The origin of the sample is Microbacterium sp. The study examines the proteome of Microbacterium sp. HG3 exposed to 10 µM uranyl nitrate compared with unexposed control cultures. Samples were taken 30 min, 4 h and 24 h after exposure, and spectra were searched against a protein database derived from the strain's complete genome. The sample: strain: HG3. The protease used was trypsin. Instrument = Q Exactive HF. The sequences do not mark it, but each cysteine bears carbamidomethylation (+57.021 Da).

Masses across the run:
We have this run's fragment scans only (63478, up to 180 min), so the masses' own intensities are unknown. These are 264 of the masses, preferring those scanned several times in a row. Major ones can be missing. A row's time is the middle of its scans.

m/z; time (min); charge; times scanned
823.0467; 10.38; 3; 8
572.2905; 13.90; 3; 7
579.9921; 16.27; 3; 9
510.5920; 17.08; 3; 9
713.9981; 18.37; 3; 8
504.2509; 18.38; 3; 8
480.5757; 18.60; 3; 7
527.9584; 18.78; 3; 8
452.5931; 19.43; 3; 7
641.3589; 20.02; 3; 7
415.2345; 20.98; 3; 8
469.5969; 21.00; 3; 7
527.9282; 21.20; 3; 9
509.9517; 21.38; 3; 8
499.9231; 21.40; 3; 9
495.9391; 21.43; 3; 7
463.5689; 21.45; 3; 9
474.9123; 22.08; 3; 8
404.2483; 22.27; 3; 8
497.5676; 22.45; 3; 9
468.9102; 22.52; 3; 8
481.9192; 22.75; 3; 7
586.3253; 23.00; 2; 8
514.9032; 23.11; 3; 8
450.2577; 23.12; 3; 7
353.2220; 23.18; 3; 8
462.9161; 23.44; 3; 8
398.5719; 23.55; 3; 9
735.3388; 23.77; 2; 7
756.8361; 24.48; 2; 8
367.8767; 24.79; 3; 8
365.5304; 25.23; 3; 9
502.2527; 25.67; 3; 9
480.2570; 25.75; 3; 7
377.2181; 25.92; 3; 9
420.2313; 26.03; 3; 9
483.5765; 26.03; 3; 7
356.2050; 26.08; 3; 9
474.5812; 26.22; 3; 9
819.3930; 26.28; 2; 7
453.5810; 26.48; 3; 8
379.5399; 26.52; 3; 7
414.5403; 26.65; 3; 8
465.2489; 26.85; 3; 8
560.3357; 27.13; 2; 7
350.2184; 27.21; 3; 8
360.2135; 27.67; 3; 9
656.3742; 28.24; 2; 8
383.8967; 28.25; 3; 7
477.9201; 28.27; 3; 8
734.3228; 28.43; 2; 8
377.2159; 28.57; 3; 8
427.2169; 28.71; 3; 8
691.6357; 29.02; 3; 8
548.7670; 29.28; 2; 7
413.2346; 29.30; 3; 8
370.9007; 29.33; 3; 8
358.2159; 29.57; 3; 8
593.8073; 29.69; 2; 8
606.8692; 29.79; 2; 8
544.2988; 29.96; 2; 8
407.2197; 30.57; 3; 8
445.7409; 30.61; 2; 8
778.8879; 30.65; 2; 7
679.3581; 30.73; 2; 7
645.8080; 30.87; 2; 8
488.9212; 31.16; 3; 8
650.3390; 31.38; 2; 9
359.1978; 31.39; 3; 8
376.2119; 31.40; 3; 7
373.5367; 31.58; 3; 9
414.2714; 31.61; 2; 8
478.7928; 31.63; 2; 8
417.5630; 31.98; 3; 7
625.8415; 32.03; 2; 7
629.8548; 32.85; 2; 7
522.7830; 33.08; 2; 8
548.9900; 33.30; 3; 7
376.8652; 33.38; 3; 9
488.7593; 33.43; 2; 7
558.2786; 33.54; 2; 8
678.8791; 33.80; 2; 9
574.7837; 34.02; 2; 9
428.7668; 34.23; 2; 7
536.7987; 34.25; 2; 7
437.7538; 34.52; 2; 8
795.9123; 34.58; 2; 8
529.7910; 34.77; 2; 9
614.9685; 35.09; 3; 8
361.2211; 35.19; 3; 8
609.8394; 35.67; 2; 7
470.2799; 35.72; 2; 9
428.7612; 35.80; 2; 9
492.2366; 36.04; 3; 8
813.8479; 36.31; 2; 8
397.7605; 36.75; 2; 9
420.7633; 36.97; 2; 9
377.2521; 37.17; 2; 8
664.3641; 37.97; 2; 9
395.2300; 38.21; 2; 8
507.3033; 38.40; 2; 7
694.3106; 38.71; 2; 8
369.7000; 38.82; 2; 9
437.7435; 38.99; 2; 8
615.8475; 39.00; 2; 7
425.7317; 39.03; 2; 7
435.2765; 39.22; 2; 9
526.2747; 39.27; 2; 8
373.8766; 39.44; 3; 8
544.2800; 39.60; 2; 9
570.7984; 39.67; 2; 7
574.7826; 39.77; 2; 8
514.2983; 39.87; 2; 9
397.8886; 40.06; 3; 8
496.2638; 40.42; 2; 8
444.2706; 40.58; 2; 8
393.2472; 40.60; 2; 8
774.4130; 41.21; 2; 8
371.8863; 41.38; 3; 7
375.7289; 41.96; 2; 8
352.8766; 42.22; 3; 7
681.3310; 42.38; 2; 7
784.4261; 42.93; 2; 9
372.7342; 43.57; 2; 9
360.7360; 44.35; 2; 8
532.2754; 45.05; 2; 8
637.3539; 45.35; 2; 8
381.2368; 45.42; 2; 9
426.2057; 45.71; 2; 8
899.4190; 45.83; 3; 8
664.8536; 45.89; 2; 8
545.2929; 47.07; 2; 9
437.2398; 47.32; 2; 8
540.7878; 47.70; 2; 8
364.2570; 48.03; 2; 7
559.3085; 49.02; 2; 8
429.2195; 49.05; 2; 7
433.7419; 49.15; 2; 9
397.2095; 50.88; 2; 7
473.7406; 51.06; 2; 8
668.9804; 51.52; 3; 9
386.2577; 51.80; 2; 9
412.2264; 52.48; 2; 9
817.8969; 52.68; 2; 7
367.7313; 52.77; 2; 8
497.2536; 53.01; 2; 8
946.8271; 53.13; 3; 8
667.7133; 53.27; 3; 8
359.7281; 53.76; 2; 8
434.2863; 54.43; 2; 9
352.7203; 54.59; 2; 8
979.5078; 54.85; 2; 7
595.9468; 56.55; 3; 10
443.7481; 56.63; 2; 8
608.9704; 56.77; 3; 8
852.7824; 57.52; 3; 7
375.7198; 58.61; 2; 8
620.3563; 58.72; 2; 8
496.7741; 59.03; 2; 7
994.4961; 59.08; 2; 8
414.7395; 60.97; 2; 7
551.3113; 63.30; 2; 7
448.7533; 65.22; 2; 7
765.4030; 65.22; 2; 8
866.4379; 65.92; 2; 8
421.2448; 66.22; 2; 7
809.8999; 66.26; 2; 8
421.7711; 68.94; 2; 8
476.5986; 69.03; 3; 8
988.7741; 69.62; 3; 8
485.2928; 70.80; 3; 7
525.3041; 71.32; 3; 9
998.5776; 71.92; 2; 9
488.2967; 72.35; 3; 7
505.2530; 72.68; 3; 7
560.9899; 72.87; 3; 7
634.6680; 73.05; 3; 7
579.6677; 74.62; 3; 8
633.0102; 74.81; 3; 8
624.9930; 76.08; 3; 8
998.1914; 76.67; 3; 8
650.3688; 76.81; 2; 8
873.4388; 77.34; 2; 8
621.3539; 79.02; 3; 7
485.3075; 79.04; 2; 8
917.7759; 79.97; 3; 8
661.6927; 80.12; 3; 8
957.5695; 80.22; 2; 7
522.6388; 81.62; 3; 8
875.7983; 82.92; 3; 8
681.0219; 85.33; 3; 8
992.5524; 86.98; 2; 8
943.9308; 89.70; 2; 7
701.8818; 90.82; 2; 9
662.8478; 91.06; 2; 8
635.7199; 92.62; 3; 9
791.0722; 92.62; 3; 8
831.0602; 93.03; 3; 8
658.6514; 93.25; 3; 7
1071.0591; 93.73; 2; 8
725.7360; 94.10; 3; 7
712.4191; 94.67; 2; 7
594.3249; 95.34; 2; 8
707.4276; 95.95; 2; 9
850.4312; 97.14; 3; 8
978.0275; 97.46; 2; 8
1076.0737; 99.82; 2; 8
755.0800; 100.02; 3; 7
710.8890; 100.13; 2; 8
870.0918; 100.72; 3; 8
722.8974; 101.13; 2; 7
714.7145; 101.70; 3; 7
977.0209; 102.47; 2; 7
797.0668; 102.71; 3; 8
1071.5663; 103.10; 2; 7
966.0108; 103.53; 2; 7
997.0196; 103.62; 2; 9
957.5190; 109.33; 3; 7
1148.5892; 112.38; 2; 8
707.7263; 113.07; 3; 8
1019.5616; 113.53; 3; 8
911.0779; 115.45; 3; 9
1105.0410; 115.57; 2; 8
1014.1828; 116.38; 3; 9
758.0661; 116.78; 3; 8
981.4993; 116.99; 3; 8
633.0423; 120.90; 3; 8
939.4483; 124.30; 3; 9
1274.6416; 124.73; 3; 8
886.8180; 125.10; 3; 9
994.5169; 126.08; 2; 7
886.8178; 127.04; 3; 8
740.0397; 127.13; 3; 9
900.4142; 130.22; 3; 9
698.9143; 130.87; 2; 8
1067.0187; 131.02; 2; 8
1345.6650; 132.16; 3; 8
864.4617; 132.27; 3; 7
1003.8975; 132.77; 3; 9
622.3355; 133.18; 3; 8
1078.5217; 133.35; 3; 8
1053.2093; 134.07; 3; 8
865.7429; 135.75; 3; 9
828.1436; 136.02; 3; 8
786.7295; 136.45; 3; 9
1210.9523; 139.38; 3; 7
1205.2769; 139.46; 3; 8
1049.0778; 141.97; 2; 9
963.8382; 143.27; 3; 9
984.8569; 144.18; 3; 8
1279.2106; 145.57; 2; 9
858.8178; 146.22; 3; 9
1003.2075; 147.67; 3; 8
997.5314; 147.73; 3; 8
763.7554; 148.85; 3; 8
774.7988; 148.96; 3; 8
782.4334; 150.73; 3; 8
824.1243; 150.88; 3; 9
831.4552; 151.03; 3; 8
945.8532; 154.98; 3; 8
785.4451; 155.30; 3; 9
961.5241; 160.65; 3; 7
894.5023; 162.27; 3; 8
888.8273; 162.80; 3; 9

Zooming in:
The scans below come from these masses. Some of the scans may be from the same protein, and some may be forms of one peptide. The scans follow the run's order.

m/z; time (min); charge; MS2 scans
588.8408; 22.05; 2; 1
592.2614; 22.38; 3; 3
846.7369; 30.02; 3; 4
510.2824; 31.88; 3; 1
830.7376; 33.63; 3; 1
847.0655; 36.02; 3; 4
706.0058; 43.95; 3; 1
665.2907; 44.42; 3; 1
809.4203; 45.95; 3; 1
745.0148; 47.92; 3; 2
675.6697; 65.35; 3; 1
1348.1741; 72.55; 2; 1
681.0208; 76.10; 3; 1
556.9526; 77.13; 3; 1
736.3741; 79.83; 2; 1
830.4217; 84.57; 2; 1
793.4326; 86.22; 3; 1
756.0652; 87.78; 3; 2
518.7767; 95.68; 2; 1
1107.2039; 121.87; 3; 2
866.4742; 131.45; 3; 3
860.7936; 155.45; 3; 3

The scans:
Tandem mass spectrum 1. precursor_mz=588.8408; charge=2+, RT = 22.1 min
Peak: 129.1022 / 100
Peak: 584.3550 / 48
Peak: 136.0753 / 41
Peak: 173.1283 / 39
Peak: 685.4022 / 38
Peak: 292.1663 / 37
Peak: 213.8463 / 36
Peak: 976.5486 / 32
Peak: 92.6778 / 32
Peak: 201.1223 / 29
First choice: SIYKTPAQLR
Match confidence: 0.90
Source protein: Type I methionyl aminopeptidase (map, A0ACD4B3R9, Microbacterium maritypicum)
Identified fragments:
y5: 584.3550
y6: 685.4022
y8: 976.5486
b2: 201.1223
a2: 173.1283
internal-YK: 292.1663
Imm-Y: 136.0753

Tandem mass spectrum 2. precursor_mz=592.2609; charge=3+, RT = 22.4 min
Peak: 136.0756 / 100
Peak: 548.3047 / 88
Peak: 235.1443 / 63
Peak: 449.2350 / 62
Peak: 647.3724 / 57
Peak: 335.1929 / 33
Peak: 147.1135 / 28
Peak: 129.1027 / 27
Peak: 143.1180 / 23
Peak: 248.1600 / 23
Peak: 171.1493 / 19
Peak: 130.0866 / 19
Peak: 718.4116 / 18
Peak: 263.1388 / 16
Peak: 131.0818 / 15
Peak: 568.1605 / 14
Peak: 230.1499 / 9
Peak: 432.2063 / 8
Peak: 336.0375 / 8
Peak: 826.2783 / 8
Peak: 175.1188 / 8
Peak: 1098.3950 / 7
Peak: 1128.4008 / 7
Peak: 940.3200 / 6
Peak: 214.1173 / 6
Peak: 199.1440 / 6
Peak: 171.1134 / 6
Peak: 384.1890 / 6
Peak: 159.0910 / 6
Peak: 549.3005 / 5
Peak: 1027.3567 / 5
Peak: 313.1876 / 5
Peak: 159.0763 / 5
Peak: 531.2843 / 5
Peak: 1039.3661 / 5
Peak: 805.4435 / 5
First choice: no confident match

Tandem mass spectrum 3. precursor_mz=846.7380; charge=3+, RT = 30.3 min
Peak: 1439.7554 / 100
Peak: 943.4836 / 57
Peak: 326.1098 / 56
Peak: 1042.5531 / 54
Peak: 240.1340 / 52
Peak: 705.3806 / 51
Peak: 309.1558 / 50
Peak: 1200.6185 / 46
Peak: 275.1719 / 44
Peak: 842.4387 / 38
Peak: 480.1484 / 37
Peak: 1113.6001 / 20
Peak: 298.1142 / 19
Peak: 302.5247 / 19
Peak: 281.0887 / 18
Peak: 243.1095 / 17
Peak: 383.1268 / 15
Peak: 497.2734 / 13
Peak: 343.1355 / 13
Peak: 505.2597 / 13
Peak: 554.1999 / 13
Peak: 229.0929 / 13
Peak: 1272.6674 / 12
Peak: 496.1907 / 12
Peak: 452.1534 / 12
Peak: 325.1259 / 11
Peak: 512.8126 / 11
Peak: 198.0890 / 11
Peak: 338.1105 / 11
First choice: GGGGNGNGQNQSAPAASAVTHSITEGAK
Match confidence: 0.90
Identified fragments:
y3: 275.1719
y5: 505.2597
y7: 705.3806
y8: 842.4387
y9: 943.4836
y10: 1042.5531
y11: 1113.6001
y12: 1200.6185
y15: 1439.7554
b4: 229.0929
b5: 343.1355
b5-H2O: 325.1259
b5-NH3: 326.1098
b6-NH3: 383.1268
b7-H2O: 496.1907
b8-NH3: 554.1999
internal-APA: 240.1340
internal-QN: 243.1095
internal-PAASAV: 497.2734

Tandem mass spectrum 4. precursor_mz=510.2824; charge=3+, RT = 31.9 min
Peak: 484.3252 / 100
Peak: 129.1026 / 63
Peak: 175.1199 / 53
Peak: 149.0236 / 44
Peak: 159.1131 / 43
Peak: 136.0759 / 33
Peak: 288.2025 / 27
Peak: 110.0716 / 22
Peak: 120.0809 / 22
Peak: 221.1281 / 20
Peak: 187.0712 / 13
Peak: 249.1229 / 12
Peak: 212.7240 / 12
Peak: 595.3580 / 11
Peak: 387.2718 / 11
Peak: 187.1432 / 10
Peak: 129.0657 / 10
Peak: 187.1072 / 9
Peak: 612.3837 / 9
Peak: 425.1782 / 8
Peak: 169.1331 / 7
First choice: SVKSELSGEQPVLR
Match confidence: 0.90
Identified fragments:
y1: 175.1199
y2: 288.2025
y3: 387.2718
y4: 484.3252
y5: 612.3837
b2: 187.1072
y5-NH3: 595.3580
a2: 159.1131
internal-GE: 187.0712

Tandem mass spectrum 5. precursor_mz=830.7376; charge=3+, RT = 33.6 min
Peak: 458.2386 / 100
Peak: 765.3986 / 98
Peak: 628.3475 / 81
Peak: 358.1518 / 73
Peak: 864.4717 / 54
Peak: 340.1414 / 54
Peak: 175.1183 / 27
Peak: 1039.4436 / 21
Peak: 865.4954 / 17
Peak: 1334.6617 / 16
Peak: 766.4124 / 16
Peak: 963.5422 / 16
First choice: GYHHTTCISVNEQVVHGIPGER
Match confidence: 0.90
Source protein: Type I methionyl aminopeptidase (map, A0ACD4B3R9, Microbacterium maritypicum)
Identified fragments:
y1: 175.1183
y4: 458.2386
y6: 628.3475
y7: 765.3986
y8: 864.4717
y9: 963.5422
y12: 1334.6617
b3: 358.1518
b3-H2O: 340.1414
b9-H2O: 1039.4436

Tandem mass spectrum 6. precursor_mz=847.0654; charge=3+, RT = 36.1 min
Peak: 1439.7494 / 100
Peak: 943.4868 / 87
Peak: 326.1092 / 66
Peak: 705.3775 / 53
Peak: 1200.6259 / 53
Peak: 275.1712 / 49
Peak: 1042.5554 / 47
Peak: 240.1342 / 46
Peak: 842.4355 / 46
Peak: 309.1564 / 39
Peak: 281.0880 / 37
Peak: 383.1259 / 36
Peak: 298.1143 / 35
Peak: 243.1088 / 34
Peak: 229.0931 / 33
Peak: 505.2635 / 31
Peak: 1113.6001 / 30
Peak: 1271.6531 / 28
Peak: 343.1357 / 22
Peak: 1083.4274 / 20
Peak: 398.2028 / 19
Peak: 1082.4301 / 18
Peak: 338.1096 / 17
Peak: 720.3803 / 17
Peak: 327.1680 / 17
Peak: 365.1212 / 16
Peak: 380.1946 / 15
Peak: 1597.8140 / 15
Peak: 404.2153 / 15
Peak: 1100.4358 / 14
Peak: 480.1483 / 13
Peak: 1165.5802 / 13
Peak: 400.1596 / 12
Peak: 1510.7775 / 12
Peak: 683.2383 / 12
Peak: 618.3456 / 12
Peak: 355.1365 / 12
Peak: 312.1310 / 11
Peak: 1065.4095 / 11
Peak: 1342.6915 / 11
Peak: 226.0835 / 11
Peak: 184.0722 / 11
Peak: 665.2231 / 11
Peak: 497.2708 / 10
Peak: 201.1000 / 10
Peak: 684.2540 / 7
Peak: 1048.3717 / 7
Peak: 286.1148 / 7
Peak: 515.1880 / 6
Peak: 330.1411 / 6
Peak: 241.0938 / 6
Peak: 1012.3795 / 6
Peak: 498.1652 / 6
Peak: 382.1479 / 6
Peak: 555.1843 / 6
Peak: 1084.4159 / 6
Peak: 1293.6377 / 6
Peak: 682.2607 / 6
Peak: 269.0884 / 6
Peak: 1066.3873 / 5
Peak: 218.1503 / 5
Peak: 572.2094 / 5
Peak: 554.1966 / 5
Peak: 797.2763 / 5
Compared with scan 3, this peptide measures about 0.98 Da heavier. The peaks in common include that scan's y5, y7, y8, y9, y10, y11, y12 and y15.
First choice: GGGGNGN(deam)GQNQSAPAASAVTHSITEGAK
Match confidence: 0.95
Identified fragments:
y2: 218.1503
y3: 275.1712
y4: 404.2153
y5: 505.2635
y6: 618.3456
y7: 705.3775
y8: 842.4355
y9: 943.4868
y10: 1042.5554
y11: 1113.6001
y12: 1200.6259
y13: 1271.6531
y14: 1342.6915
y15: 1439.7494
y15++: 720.3803
y16: 1510.7775
y17: 1597.8140
b4: 229.0931
b5: 343.1357
b6: 400.1596
b7: 515.1880
b8: 572.2094
b13: 1100.4358
b5-NH3: 326.1092
b6-H2O: 382.1479
b6-NH3: 383.1259
b7-NH3: 498.1652
b8-H2O: 554.1966
b8-NH3: 555.1843
b9-H2O: 682.2607
b9-NH3: 683.2383
b10-NH3: 797.2763
b12-NH3: 1012.3795
b13-H2O: 1082.4301
a4: 201.1000
internal-APA: 240.1342
internal-QN: 243.1088
internal-GGGN: 286.1148
internal-NQS-H2O: 312.1310
internal-SAPA: 327.1680
internal-NQS: 330.1411
internal-PAASA: 398.2028
internal-PAASAV: 497.2708
b13-H2O isotope: 1083.4274

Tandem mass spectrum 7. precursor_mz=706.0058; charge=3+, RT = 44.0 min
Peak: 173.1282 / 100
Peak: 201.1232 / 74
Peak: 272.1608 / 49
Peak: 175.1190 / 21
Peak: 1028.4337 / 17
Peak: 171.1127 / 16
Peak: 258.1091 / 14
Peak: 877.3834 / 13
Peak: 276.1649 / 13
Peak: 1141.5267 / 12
First choice: TVAVLGAM(ox)SELGESAGEAHDR
Match confidence: 0.90
Identified fragments:
y1: 175.1190
y10: 1028.4337
y11: 1141.5267
b2: 201.1232
b3: 272.1608
a2: 173.1282
internal-VA: 171.1127
internal-AGE: 258.1091

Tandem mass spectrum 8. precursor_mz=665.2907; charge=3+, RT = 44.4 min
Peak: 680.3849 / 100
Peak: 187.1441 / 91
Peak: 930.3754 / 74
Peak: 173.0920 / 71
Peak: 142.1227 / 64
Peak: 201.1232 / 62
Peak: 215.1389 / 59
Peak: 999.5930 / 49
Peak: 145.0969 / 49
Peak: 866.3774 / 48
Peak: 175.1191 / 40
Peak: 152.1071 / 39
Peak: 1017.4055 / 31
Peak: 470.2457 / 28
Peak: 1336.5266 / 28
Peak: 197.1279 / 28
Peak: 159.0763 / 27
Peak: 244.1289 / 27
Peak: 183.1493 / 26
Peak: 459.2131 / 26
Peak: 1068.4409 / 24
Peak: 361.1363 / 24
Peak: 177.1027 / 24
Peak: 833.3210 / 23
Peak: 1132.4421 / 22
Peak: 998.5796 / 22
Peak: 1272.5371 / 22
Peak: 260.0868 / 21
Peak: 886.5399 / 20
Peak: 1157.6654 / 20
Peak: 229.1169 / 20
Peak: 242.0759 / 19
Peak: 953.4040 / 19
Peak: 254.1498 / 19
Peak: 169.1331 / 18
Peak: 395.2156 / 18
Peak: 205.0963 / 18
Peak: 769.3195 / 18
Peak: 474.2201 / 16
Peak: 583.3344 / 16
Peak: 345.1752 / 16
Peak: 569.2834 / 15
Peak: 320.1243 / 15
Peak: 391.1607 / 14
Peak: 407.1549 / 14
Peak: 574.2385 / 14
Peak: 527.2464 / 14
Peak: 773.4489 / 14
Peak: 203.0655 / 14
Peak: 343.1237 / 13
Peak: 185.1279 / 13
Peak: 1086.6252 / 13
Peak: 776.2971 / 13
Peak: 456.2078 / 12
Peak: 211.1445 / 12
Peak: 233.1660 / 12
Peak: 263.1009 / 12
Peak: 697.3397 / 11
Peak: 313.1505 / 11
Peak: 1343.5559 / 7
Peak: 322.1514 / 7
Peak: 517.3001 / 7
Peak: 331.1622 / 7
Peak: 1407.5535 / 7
First choice: LTGSDLAGFDSPGSDDHM(ox)R
Match confidence: 0.99
Source protein: Siderophore-interacting protein (PWF71_03620, A0AAJ6ARZ1, Microbacterium maritypicum)
Identified fragments:
y1: 175.1191
y2: 322.1514
y3: 459.2131
y4: 574.2385
y6: 776.2971
y7: 833.3210
y8: 930.3754
y9: 1017.4055
y10: 1132.4421
y12: 1336.5266
y13: 1407.5535
b2: 215.1389
b5: 474.2201
y3-CH4SO: 395.2156
y7-CH4SO: 769.3195
y8-CH4SO: 866.3774
y9-CH4SO: 953.4040
y10-CH4SO: 1068.4409
y13-CH4SO: 1343.5559
b2-H2O: 197.1279
b3-H2O: 254.1498
b5-H2O: 456.2078
a2: 187.1441
internal-GSD-H2O: 242.0759
internal-GSD: 260.0868
internal-GFD: 320.1243
internal-TGSD: 361.1363
internal-AGFD: 391.1607
internal-GFDS: 407.1549

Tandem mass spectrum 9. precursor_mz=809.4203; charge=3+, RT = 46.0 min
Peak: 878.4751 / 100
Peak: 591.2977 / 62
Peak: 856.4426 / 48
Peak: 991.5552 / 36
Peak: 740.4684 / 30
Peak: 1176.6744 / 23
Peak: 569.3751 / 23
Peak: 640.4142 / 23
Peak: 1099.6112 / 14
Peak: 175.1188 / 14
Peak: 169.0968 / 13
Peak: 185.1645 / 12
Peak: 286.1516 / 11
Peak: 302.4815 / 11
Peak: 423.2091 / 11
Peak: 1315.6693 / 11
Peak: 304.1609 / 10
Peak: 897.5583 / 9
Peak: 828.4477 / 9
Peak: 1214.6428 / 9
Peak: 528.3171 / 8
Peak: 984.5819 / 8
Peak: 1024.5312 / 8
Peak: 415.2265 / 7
First choice: ERHPAPPAPASTDDSSGLAPLIAR
Match confidence: 0.99
Identified fragments:
y1: 175.1188
y5: 569.3751
y6: 640.4142
y9: 897.5583
y10: 984.5819
y11: 1099.6112
y12: 1214.6428
b2: 286.1516
b3: 423.2091
b5: 591.2977
b8: 856.4426
b10: 1024.5312
a8: 828.4477
internal-PA: 169.0968

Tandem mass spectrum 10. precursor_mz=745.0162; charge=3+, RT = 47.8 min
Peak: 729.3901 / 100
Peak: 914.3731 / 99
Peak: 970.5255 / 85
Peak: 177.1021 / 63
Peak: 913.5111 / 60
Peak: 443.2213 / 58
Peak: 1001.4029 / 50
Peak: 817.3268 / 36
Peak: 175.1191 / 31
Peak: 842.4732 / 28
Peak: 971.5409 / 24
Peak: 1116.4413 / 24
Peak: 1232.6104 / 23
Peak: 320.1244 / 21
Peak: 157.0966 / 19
First choice: VRLTGSDLAGFDSPGSDDHMR
Match confidence: 0.99
Source protein: Siderophore-interacting protein (PWF71_03620, A0AAJ6ARZ1, Microbacterium maritypicum)
Identified fragments:
y1: 175.1191
y3: 443.2213
y7: 817.3268
y8: 914.3731
y9: 1001.4029
y10: 1116.4413
b7: 729.3901
b8: 842.4732
b9: 913.5111
b10: 970.5255
b12: 1232.6104
internal-GFD: 320.1244

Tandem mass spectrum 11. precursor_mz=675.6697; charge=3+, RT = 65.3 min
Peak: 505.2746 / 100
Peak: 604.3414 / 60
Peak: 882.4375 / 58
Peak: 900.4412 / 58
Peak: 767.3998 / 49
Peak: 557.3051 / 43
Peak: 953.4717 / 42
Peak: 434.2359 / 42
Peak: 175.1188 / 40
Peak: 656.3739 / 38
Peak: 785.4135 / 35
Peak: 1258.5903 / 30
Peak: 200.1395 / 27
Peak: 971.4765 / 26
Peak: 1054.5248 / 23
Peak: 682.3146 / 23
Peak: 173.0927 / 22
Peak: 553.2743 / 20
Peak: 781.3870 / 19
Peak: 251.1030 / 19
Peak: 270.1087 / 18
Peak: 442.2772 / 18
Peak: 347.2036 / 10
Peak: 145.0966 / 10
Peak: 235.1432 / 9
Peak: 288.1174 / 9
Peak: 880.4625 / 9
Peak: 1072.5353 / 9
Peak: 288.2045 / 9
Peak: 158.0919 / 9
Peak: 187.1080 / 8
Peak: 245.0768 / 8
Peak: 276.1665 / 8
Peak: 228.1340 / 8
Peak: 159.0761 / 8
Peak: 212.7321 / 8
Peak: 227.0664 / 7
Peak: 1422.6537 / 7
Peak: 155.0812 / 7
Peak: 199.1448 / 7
First choice: SRVVDVEDATADYVASATR
Match confidence: 0.99
Identified fragments:
y1: 175.1188
y2: 276.1665
y3: 347.2036
y4: 434.2359
y5: 505.2746
y6: 604.3414
y7: 767.3998
y8: 882.4375
y9: 953.4717
y10: 1054.5248
b4: 442.2772
b5: 557.3051
b6: 656.3739
b7: 785.4135
b8: 900.4412
b9: 971.4765
b10: 1072.5353
b12: 1258.5903
y1-NH3: 158.0919
internal-AT-CO: 145.0966
internal-AT-H2O: 155.0812
internal-AS: 159.0761
internal-AT: 173.0927
internal-VV: 199.1448
internal-ED-H2O: 227.0664
internal-ED: 245.0768
internal-DAT-H2O: 270.1087
internal-DAT: 288.1174

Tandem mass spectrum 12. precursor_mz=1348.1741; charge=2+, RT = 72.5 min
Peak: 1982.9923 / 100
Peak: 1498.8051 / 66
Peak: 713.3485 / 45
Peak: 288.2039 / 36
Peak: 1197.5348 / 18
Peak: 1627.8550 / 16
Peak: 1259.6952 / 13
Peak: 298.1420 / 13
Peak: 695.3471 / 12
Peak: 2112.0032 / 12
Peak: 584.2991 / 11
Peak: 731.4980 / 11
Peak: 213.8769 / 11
First choice: KGTPAEEPEEEPAAATESELLVEIR
Match confidence: 0.90
Identified fragments:
y2: 288.2039
y11: 1259.6952
y14: 1498.8051
y15: 1627.8550
y18: 1982.9923
y19: 2112.0032
b6: 584.2991
b7: 713.3485
b11: 1197.5348
b7-H2O: 695.3471
internal-PAE: 298.1420

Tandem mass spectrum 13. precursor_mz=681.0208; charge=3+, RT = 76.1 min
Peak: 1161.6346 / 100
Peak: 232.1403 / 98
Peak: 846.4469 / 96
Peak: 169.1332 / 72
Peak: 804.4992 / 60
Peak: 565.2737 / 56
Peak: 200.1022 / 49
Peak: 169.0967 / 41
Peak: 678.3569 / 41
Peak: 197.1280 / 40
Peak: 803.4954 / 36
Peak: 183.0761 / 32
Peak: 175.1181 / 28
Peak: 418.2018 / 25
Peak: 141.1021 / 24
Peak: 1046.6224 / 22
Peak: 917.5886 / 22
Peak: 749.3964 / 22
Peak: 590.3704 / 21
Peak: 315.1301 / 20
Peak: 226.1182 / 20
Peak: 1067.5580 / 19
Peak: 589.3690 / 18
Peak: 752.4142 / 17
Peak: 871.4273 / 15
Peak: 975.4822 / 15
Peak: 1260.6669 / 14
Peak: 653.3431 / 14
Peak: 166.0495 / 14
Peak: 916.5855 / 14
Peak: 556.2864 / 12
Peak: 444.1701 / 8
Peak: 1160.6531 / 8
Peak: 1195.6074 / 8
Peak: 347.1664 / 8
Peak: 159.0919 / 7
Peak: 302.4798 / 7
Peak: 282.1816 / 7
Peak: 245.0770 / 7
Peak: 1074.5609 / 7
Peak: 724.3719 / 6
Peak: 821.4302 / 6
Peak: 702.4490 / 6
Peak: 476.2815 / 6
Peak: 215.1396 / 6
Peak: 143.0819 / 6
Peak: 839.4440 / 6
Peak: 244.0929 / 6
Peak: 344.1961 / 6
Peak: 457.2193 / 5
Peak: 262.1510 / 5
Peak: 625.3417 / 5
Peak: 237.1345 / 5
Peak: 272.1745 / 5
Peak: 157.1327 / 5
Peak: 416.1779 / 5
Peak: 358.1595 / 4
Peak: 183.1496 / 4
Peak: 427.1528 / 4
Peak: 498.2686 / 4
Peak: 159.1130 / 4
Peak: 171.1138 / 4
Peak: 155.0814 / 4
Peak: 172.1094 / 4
First choice: GAPVFTAHVSVEPALFADGR
Match confidence: 0.99
Identified fragments:
y1: 175.1181
y2: 232.1403
y3: 347.1664
y4: 418.2018
y5: 565.2737
y6: 678.3569
y7: 749.3964
y8: 846.4469
y9: 975.4822
y10: 1074.5609
y12: 1260.6669
b3: 226.1182
b12: 1195.6074
internal-ADG: 244.0929
internal-PAL: 282.1816
internal-PVF: 344.1961
internal-FTAH: 457.2193
internal-PVFTAH: 653.3431
Likely also present: AQDEITILTLSR, 2+, precursor 680.38. Ions: b2 200.1022, y2 262.1510, b3 315.1301, b4 444.1701, y4 476.2815, y5 589.3690, y6 702.4490, y7 803.4954, y8 916.5855, y10 1160.6531

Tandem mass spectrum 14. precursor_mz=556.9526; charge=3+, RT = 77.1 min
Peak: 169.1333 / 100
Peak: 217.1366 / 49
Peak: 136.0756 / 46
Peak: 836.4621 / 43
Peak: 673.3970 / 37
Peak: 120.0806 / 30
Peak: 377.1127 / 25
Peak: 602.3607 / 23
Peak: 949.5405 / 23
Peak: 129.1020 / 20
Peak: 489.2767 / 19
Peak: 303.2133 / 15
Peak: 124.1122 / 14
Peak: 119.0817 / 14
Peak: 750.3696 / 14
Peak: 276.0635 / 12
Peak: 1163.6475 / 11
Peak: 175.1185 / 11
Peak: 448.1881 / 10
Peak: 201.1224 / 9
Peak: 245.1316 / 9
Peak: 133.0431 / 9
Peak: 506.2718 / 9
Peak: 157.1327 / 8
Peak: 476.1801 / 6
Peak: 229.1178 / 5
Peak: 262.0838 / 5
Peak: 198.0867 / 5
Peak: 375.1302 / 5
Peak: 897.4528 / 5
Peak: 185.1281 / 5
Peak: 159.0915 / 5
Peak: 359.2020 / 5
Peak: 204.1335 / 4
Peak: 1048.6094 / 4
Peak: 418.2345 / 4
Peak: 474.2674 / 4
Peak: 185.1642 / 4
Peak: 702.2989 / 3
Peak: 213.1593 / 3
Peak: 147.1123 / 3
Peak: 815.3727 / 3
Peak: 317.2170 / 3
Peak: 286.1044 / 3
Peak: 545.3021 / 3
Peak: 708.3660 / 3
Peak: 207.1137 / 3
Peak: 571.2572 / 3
First choice: LMTCDVLYALADRK
Match confidence: 0.99
Identified fragments:
y1: 147.1123
y2: 303.2133
y3: 418.2345
y4: 489.2767
y5: 602.3607
y6: 673.3970
y7: 836.4621
y8: 949.5405
y9: 1048.6094
y10: 1163.6475
b2: 245.1316
y1-H2O: 129.1020
b6-H2O: 702.2989
b7-H2O: 815.3727
a2: 217.1366
internal-AL-CO: 157.1327
internal-AL: 185.1281
internal-VL-CO: 185.1642
internal-VL: 213.1593
internal-TC: 262.0838
internal-CD: 276.0635
internal-CDV: 375.1302
internal-TCD: 377.1127
internal-TCDV: 476.1801
Imm-C(cam): 133.0431
Imm-Y: 136.0756

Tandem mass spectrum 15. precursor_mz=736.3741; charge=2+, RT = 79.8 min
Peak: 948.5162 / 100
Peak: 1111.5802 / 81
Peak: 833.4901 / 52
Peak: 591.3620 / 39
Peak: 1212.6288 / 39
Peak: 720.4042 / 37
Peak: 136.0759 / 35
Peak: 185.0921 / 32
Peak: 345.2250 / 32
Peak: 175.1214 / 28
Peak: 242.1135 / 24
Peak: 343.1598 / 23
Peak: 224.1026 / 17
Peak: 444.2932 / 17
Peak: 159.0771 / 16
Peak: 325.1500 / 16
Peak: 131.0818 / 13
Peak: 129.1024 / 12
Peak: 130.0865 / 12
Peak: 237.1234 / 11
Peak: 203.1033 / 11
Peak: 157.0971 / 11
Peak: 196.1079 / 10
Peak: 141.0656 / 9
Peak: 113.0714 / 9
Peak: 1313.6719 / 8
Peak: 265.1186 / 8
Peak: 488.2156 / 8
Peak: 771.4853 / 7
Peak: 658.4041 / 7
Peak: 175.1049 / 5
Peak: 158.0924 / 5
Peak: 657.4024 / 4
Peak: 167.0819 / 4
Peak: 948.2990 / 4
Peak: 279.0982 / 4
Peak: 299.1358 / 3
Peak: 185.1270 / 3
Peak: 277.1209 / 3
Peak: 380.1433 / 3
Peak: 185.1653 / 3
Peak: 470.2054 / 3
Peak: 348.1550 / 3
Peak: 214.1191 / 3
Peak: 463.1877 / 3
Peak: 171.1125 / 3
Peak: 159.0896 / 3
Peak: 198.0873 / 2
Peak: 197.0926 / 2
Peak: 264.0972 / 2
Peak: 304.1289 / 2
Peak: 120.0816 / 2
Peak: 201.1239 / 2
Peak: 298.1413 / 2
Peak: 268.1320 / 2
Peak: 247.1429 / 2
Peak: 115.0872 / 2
First choice: GTTTYDLEFVGIR
Match confidence: 0.90
Other contenders: GTTTYDIEFVGIR (confidence 0.05)
I/L variants: identical fragment masses.
Identified fragments under the best match:
y1: 175.1214
y3: 345.2250
y4: 444.2932
y5: 591.3620
y6: 720.4042
y7: 833.4901
y8: 948.5162
y9: 1111.5802
y10: 1212.6288
y11: 1313.6719
b2: 159.0771
y1-NH3: 158.0924
b2-H2O: 141.0656
b3-H2O: 242.1135
b4-H2O: 343.1598
a2: 131.0818
internal-VG-CO: 129.1024
internal-VG: 157.0971
internal-GI: 171.1125
internal-TT-H2O: 185.0921
internal-TT: 203.1033
internal-TY-CO: 237.1234
internal-FV: 247.1429
internal-TY: 265.1186
internal-EF: 277.1209
internal-YD: 279.0982
internal-TYD: 380.1433
Imm-F: 120.0816
Imm-Y: 136.0759

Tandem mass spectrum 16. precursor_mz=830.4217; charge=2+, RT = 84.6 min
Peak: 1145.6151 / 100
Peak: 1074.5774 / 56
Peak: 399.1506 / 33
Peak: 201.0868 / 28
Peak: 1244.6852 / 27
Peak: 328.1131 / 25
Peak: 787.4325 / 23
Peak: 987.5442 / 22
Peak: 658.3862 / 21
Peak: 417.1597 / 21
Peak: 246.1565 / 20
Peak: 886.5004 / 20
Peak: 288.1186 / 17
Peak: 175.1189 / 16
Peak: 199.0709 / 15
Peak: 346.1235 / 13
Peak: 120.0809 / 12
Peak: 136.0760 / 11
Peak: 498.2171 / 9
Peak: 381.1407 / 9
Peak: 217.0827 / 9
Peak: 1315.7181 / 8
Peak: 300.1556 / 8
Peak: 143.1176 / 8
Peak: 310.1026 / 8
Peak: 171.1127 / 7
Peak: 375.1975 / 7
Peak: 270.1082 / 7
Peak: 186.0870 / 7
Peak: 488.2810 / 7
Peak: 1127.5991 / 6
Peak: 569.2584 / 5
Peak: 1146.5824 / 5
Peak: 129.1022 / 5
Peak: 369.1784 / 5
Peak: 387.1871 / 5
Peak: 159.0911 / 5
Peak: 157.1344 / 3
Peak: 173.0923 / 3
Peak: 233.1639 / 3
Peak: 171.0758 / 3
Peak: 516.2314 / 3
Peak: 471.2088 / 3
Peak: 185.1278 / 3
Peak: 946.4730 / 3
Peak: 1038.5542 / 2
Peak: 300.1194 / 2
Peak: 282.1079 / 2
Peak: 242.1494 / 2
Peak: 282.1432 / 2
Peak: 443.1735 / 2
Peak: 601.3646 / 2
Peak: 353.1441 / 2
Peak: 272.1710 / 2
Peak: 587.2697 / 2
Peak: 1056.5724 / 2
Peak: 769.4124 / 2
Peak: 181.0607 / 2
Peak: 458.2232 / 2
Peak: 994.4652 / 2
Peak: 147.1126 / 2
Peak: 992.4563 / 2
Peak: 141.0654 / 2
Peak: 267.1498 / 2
First choice: none found

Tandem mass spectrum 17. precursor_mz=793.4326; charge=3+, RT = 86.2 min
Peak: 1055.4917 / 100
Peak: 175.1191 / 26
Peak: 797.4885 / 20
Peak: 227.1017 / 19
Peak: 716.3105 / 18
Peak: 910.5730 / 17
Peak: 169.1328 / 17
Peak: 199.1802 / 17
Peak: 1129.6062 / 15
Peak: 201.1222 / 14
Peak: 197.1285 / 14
First choice: KLINSLAGLITAGAPEISDMHAR
Match confidence: 0.60
Source protein: DUF1844 domain-containing protein (DC432_01690, A0A2T7WXF6, Microbacterium testaceum), if the peptide is right
Identified fragments:
y1: 175.1191
y6: 716.3105
y9: 1055.4917
b8: 797.4885
b9: 910.5730
b3-H2O++: 169.1328
internal-SL: 201.1222
internal-PE: 227.1017

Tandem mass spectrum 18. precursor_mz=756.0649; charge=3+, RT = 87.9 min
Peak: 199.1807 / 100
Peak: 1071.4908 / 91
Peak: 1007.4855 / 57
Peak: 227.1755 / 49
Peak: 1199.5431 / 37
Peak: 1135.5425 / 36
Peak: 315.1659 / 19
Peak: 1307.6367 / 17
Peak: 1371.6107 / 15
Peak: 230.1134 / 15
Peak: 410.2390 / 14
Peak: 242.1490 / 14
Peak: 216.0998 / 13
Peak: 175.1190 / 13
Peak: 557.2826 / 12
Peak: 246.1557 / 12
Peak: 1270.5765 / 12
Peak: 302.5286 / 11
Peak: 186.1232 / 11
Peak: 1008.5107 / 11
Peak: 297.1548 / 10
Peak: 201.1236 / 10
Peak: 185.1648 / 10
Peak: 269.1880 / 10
First choice: LINSLAGLITAGAPEISDM(ox)HAR
Match confidence: 0.90
Source protein: DUF1844 domain-containing protein (DC432_01690, A0A2T7WXF6, Microbacterium testaceum)
Identified fragments:
y1: 175.1190
y2: 246.1557
y9: 1071.4908
y11: 1199.5431
y12: 1270.5765
y13: 1371.6107
b2: 227.1755
y9-CH4SO: 1007.4855
y11-CH4SO: 1135.5425
y13-CH4SO: 1307.6367
b4-H2O: 410.2390
a2: 199.1807
internal-SL: 201.1236
internal-TAG: 230.1134
internal-LAG: 242.1490
internal-AGAP: 297.1548
internal-INS: 315.1659

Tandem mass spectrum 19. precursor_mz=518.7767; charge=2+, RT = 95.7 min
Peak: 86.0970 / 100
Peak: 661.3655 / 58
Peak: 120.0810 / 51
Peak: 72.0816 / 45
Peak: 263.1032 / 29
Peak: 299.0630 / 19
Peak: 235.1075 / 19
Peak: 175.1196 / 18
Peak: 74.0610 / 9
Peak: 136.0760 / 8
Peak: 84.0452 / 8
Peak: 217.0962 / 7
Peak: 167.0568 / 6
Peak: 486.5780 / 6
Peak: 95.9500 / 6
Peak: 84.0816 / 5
First choice: FDLPEFLR
Match confidence: 0.90
Source protein: AMP-binding protein (NMQ05_14450, A0ACD4B4A9, Microbacterium maritypicum)
Identified fragments:
y1: 175.1196
y5: 661.3655
b2: 263.1032
a2: 235.1075
Imm-E-H2O: 84.0452
Imm-L/I: 86.0970
Imm-F: 120.0810

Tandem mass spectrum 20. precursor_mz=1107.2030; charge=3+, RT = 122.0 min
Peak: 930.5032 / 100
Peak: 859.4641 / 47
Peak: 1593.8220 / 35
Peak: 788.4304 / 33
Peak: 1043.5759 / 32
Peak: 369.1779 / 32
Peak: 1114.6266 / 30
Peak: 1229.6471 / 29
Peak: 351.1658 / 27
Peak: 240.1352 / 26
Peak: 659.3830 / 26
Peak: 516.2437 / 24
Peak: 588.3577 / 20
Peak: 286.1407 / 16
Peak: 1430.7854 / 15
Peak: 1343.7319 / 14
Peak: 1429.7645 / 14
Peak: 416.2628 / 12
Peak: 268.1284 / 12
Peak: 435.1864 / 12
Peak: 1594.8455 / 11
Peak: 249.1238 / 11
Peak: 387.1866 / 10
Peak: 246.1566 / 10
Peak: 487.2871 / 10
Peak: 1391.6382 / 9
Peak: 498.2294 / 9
First choice: EGVTFADGSTFGSEDVKYSLDAIAAEATAAVAR
Match confidence: 0.90
Identified fragments:
y2: 246.1566
y4: 416.2628
y6: 588.3577
y7: 659.3830
y8: 788.4304
y9: 859.4641
y10: 930.5032
y11: 1043.5759
y12: 1114.6266
y13: 1229.6471
y15: 1429.7645
b3: 286.1407
b4: 387.1866
b3-H2O: 268.1284
b4-H2O: 369.1779
b5-H2O: 516.2437
internal-TF: 249.1238
internal-TFAD: 435.1864

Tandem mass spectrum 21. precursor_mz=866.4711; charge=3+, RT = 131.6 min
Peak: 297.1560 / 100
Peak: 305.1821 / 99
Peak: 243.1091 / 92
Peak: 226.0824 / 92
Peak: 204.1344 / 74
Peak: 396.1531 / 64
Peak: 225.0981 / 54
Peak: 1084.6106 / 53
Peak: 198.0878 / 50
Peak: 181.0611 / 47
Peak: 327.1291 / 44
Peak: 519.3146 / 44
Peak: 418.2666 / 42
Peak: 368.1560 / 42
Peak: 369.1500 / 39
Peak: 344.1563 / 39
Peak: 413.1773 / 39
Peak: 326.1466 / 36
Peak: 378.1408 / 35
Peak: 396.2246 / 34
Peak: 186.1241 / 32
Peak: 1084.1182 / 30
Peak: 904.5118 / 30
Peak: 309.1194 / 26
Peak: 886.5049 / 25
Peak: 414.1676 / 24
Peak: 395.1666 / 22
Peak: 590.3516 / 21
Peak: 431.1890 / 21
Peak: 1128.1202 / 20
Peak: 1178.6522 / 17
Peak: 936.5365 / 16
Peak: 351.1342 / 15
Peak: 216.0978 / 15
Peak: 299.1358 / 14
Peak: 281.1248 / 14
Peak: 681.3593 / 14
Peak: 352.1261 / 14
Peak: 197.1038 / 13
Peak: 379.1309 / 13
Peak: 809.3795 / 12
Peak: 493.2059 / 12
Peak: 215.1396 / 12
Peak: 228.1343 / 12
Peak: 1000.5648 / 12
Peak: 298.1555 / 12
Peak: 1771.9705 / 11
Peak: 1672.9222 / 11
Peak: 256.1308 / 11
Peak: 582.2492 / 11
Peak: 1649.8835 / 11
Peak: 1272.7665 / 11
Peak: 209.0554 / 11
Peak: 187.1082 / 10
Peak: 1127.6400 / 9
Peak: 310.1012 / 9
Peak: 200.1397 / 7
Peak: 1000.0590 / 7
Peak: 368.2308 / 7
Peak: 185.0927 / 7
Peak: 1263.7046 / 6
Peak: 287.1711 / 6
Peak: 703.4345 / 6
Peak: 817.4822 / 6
First choice: QNTSPAQVVADVDRLVSNLATLTGK
Match confidence: 0.99
Identified fragments:
y2: 204.1344
y3: 305.1821
y4: 418.2666
y5: 519.3146
y6: 590.3516
y7: 703.4345
y8: 817.4822
y9: 904.5118
y12: 1272.7665
y16: 1672.9222
y17++: 886.5049
y19++: 1000.0590
y21++: 1084.1182
b2: 243.1091
b3: 344.1563
b4: 431.1890
y2-H2O: 186.1241
y2-NH3: 187.1082
y3-H2O: 287.1711
b2-H2O: 225.0981
b2-NH3: 226.0824
b3-H2O: 326.1466
b3-NH3: 327.1291
b4-H2O: 413.1773
b6-NH3: 582.2492
b8-NH3: 809.3795
internal-SP: 185.0927
internal-NT-H2O: 198.0878
internal-QV-CO: 200.1397
internal-TL: 215.1396
internal-NT: 216.0978
internal-QV: 228.1343
internal-SPA: 256.1308
internal-PAQ: 297.1560
internal-PAQV: 396.2246
y19++ isotope: 1000.5648
y21++ isotope: 1084.6106

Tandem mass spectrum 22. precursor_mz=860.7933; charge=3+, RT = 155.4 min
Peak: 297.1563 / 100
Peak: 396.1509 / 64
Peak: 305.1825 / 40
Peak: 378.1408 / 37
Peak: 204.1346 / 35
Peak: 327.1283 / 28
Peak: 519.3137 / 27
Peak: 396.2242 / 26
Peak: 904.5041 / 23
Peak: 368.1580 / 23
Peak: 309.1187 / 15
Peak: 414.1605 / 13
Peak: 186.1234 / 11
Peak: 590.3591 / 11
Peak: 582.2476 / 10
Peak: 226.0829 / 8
Relative to scan 21, the neutral mass is about 17.03 Da lighter. Shared peaks include scan 21's y2, y3, y5, y6 and y9. Moved by the same mass: scan 21's b2 to 226.0829, b3 to 327.1283, b4 to 414.1605.
First choice: (pyro)-QNTSPAQVVADVDRLVSNLATLTGK
Match confidence: 0.90
Identified fragments:
y2: 204.1346
y3: 305.1825
y5: 519.3137
y6: 590.3591
y9: 904.5041
b2: 226.0829
b3: 327.1283
b4: 414.1605
b6: 582.2476
y2-H2O: 186.1234
b3-H2O: 309.1187
b4-H2O: 396.1509
internal-PAQ: 297.1563
internal-PAQV: 396.2242

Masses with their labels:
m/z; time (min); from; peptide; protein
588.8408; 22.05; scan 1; SIYKTPAQLR; map
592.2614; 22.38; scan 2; unlabelled; -
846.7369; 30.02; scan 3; GGGGNGNGQNQSAPAASAVTHSITEGAK; -
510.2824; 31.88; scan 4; SVKSELSGEQPVLR; -
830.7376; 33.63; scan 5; GYHHTTCISVNEQVVHGIPGER; map
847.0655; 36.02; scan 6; GGGGNGN(deam)GQNQSAPAASAVTHSITEGAK; -
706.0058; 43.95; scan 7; TVAVLGAM(ox)SELGESAGEAHDR; -
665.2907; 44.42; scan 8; LTGSDLAGFDSPGSDDHM(ox)R; Siderophore-interacting protein (A0AAJ6ARZ1)
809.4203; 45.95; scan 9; ERHPAPPAPASTDDSSGLAPLIAR; -
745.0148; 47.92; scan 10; VRLTGSDLAGFDSPGSDDHMR; Siderophore-interacting protein (A0AAJ6ARZ1)
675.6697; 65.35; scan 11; SRVVDVEDATADYVASATR; -
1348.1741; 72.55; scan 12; KGTPAEEPEEEPAAATESELLVEIR; -
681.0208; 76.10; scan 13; GAPVFTAHVSVEPALFADGR; -
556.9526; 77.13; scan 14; LMTCDVLYALADRK; -
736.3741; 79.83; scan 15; GTTTYDLEFVGIR; -
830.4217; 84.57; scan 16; unlabelled; -
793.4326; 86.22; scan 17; KLINSLAGLITAGAPEISDMHAR (uncertain); DUF1844 domain-containing protein (A0A2T7WXF6), if the peptide is right
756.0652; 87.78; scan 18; LINSLAGLITAGAPEISDM(ox)HAR; DUF1844 domain-containing protein (A0A2T7WXF6)
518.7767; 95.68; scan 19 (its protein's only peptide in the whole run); FDLPEFLR; AMP-binding protein (A0ACD4B4A9) (rests on one peptide)
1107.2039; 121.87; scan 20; EGVTFADGSTFGSEDVKYSLDAIAAEATAAVAR; -
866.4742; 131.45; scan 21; QNTSPAQVVADVDRLVSNLATLTGK; -
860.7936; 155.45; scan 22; (pyro)-QNTSPAQVVADVDRLVSNLATLTGK; -

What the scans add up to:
- Scans 1 and 5: 2 peptides of Type I methionyl aminopeptidase (map, A0ACD4B3R9, Microbacterium maritypicum). These scans cover residues 5-14 and 65-86 of its 283 residues.
- Scans 8 and 10: 2 peptides of Siderophore-interacting protein (PWF71_03620, A0AAJ6ARZ1, Microbacterium maritypicum). These scans cover residues 37-57 of its 255 residues.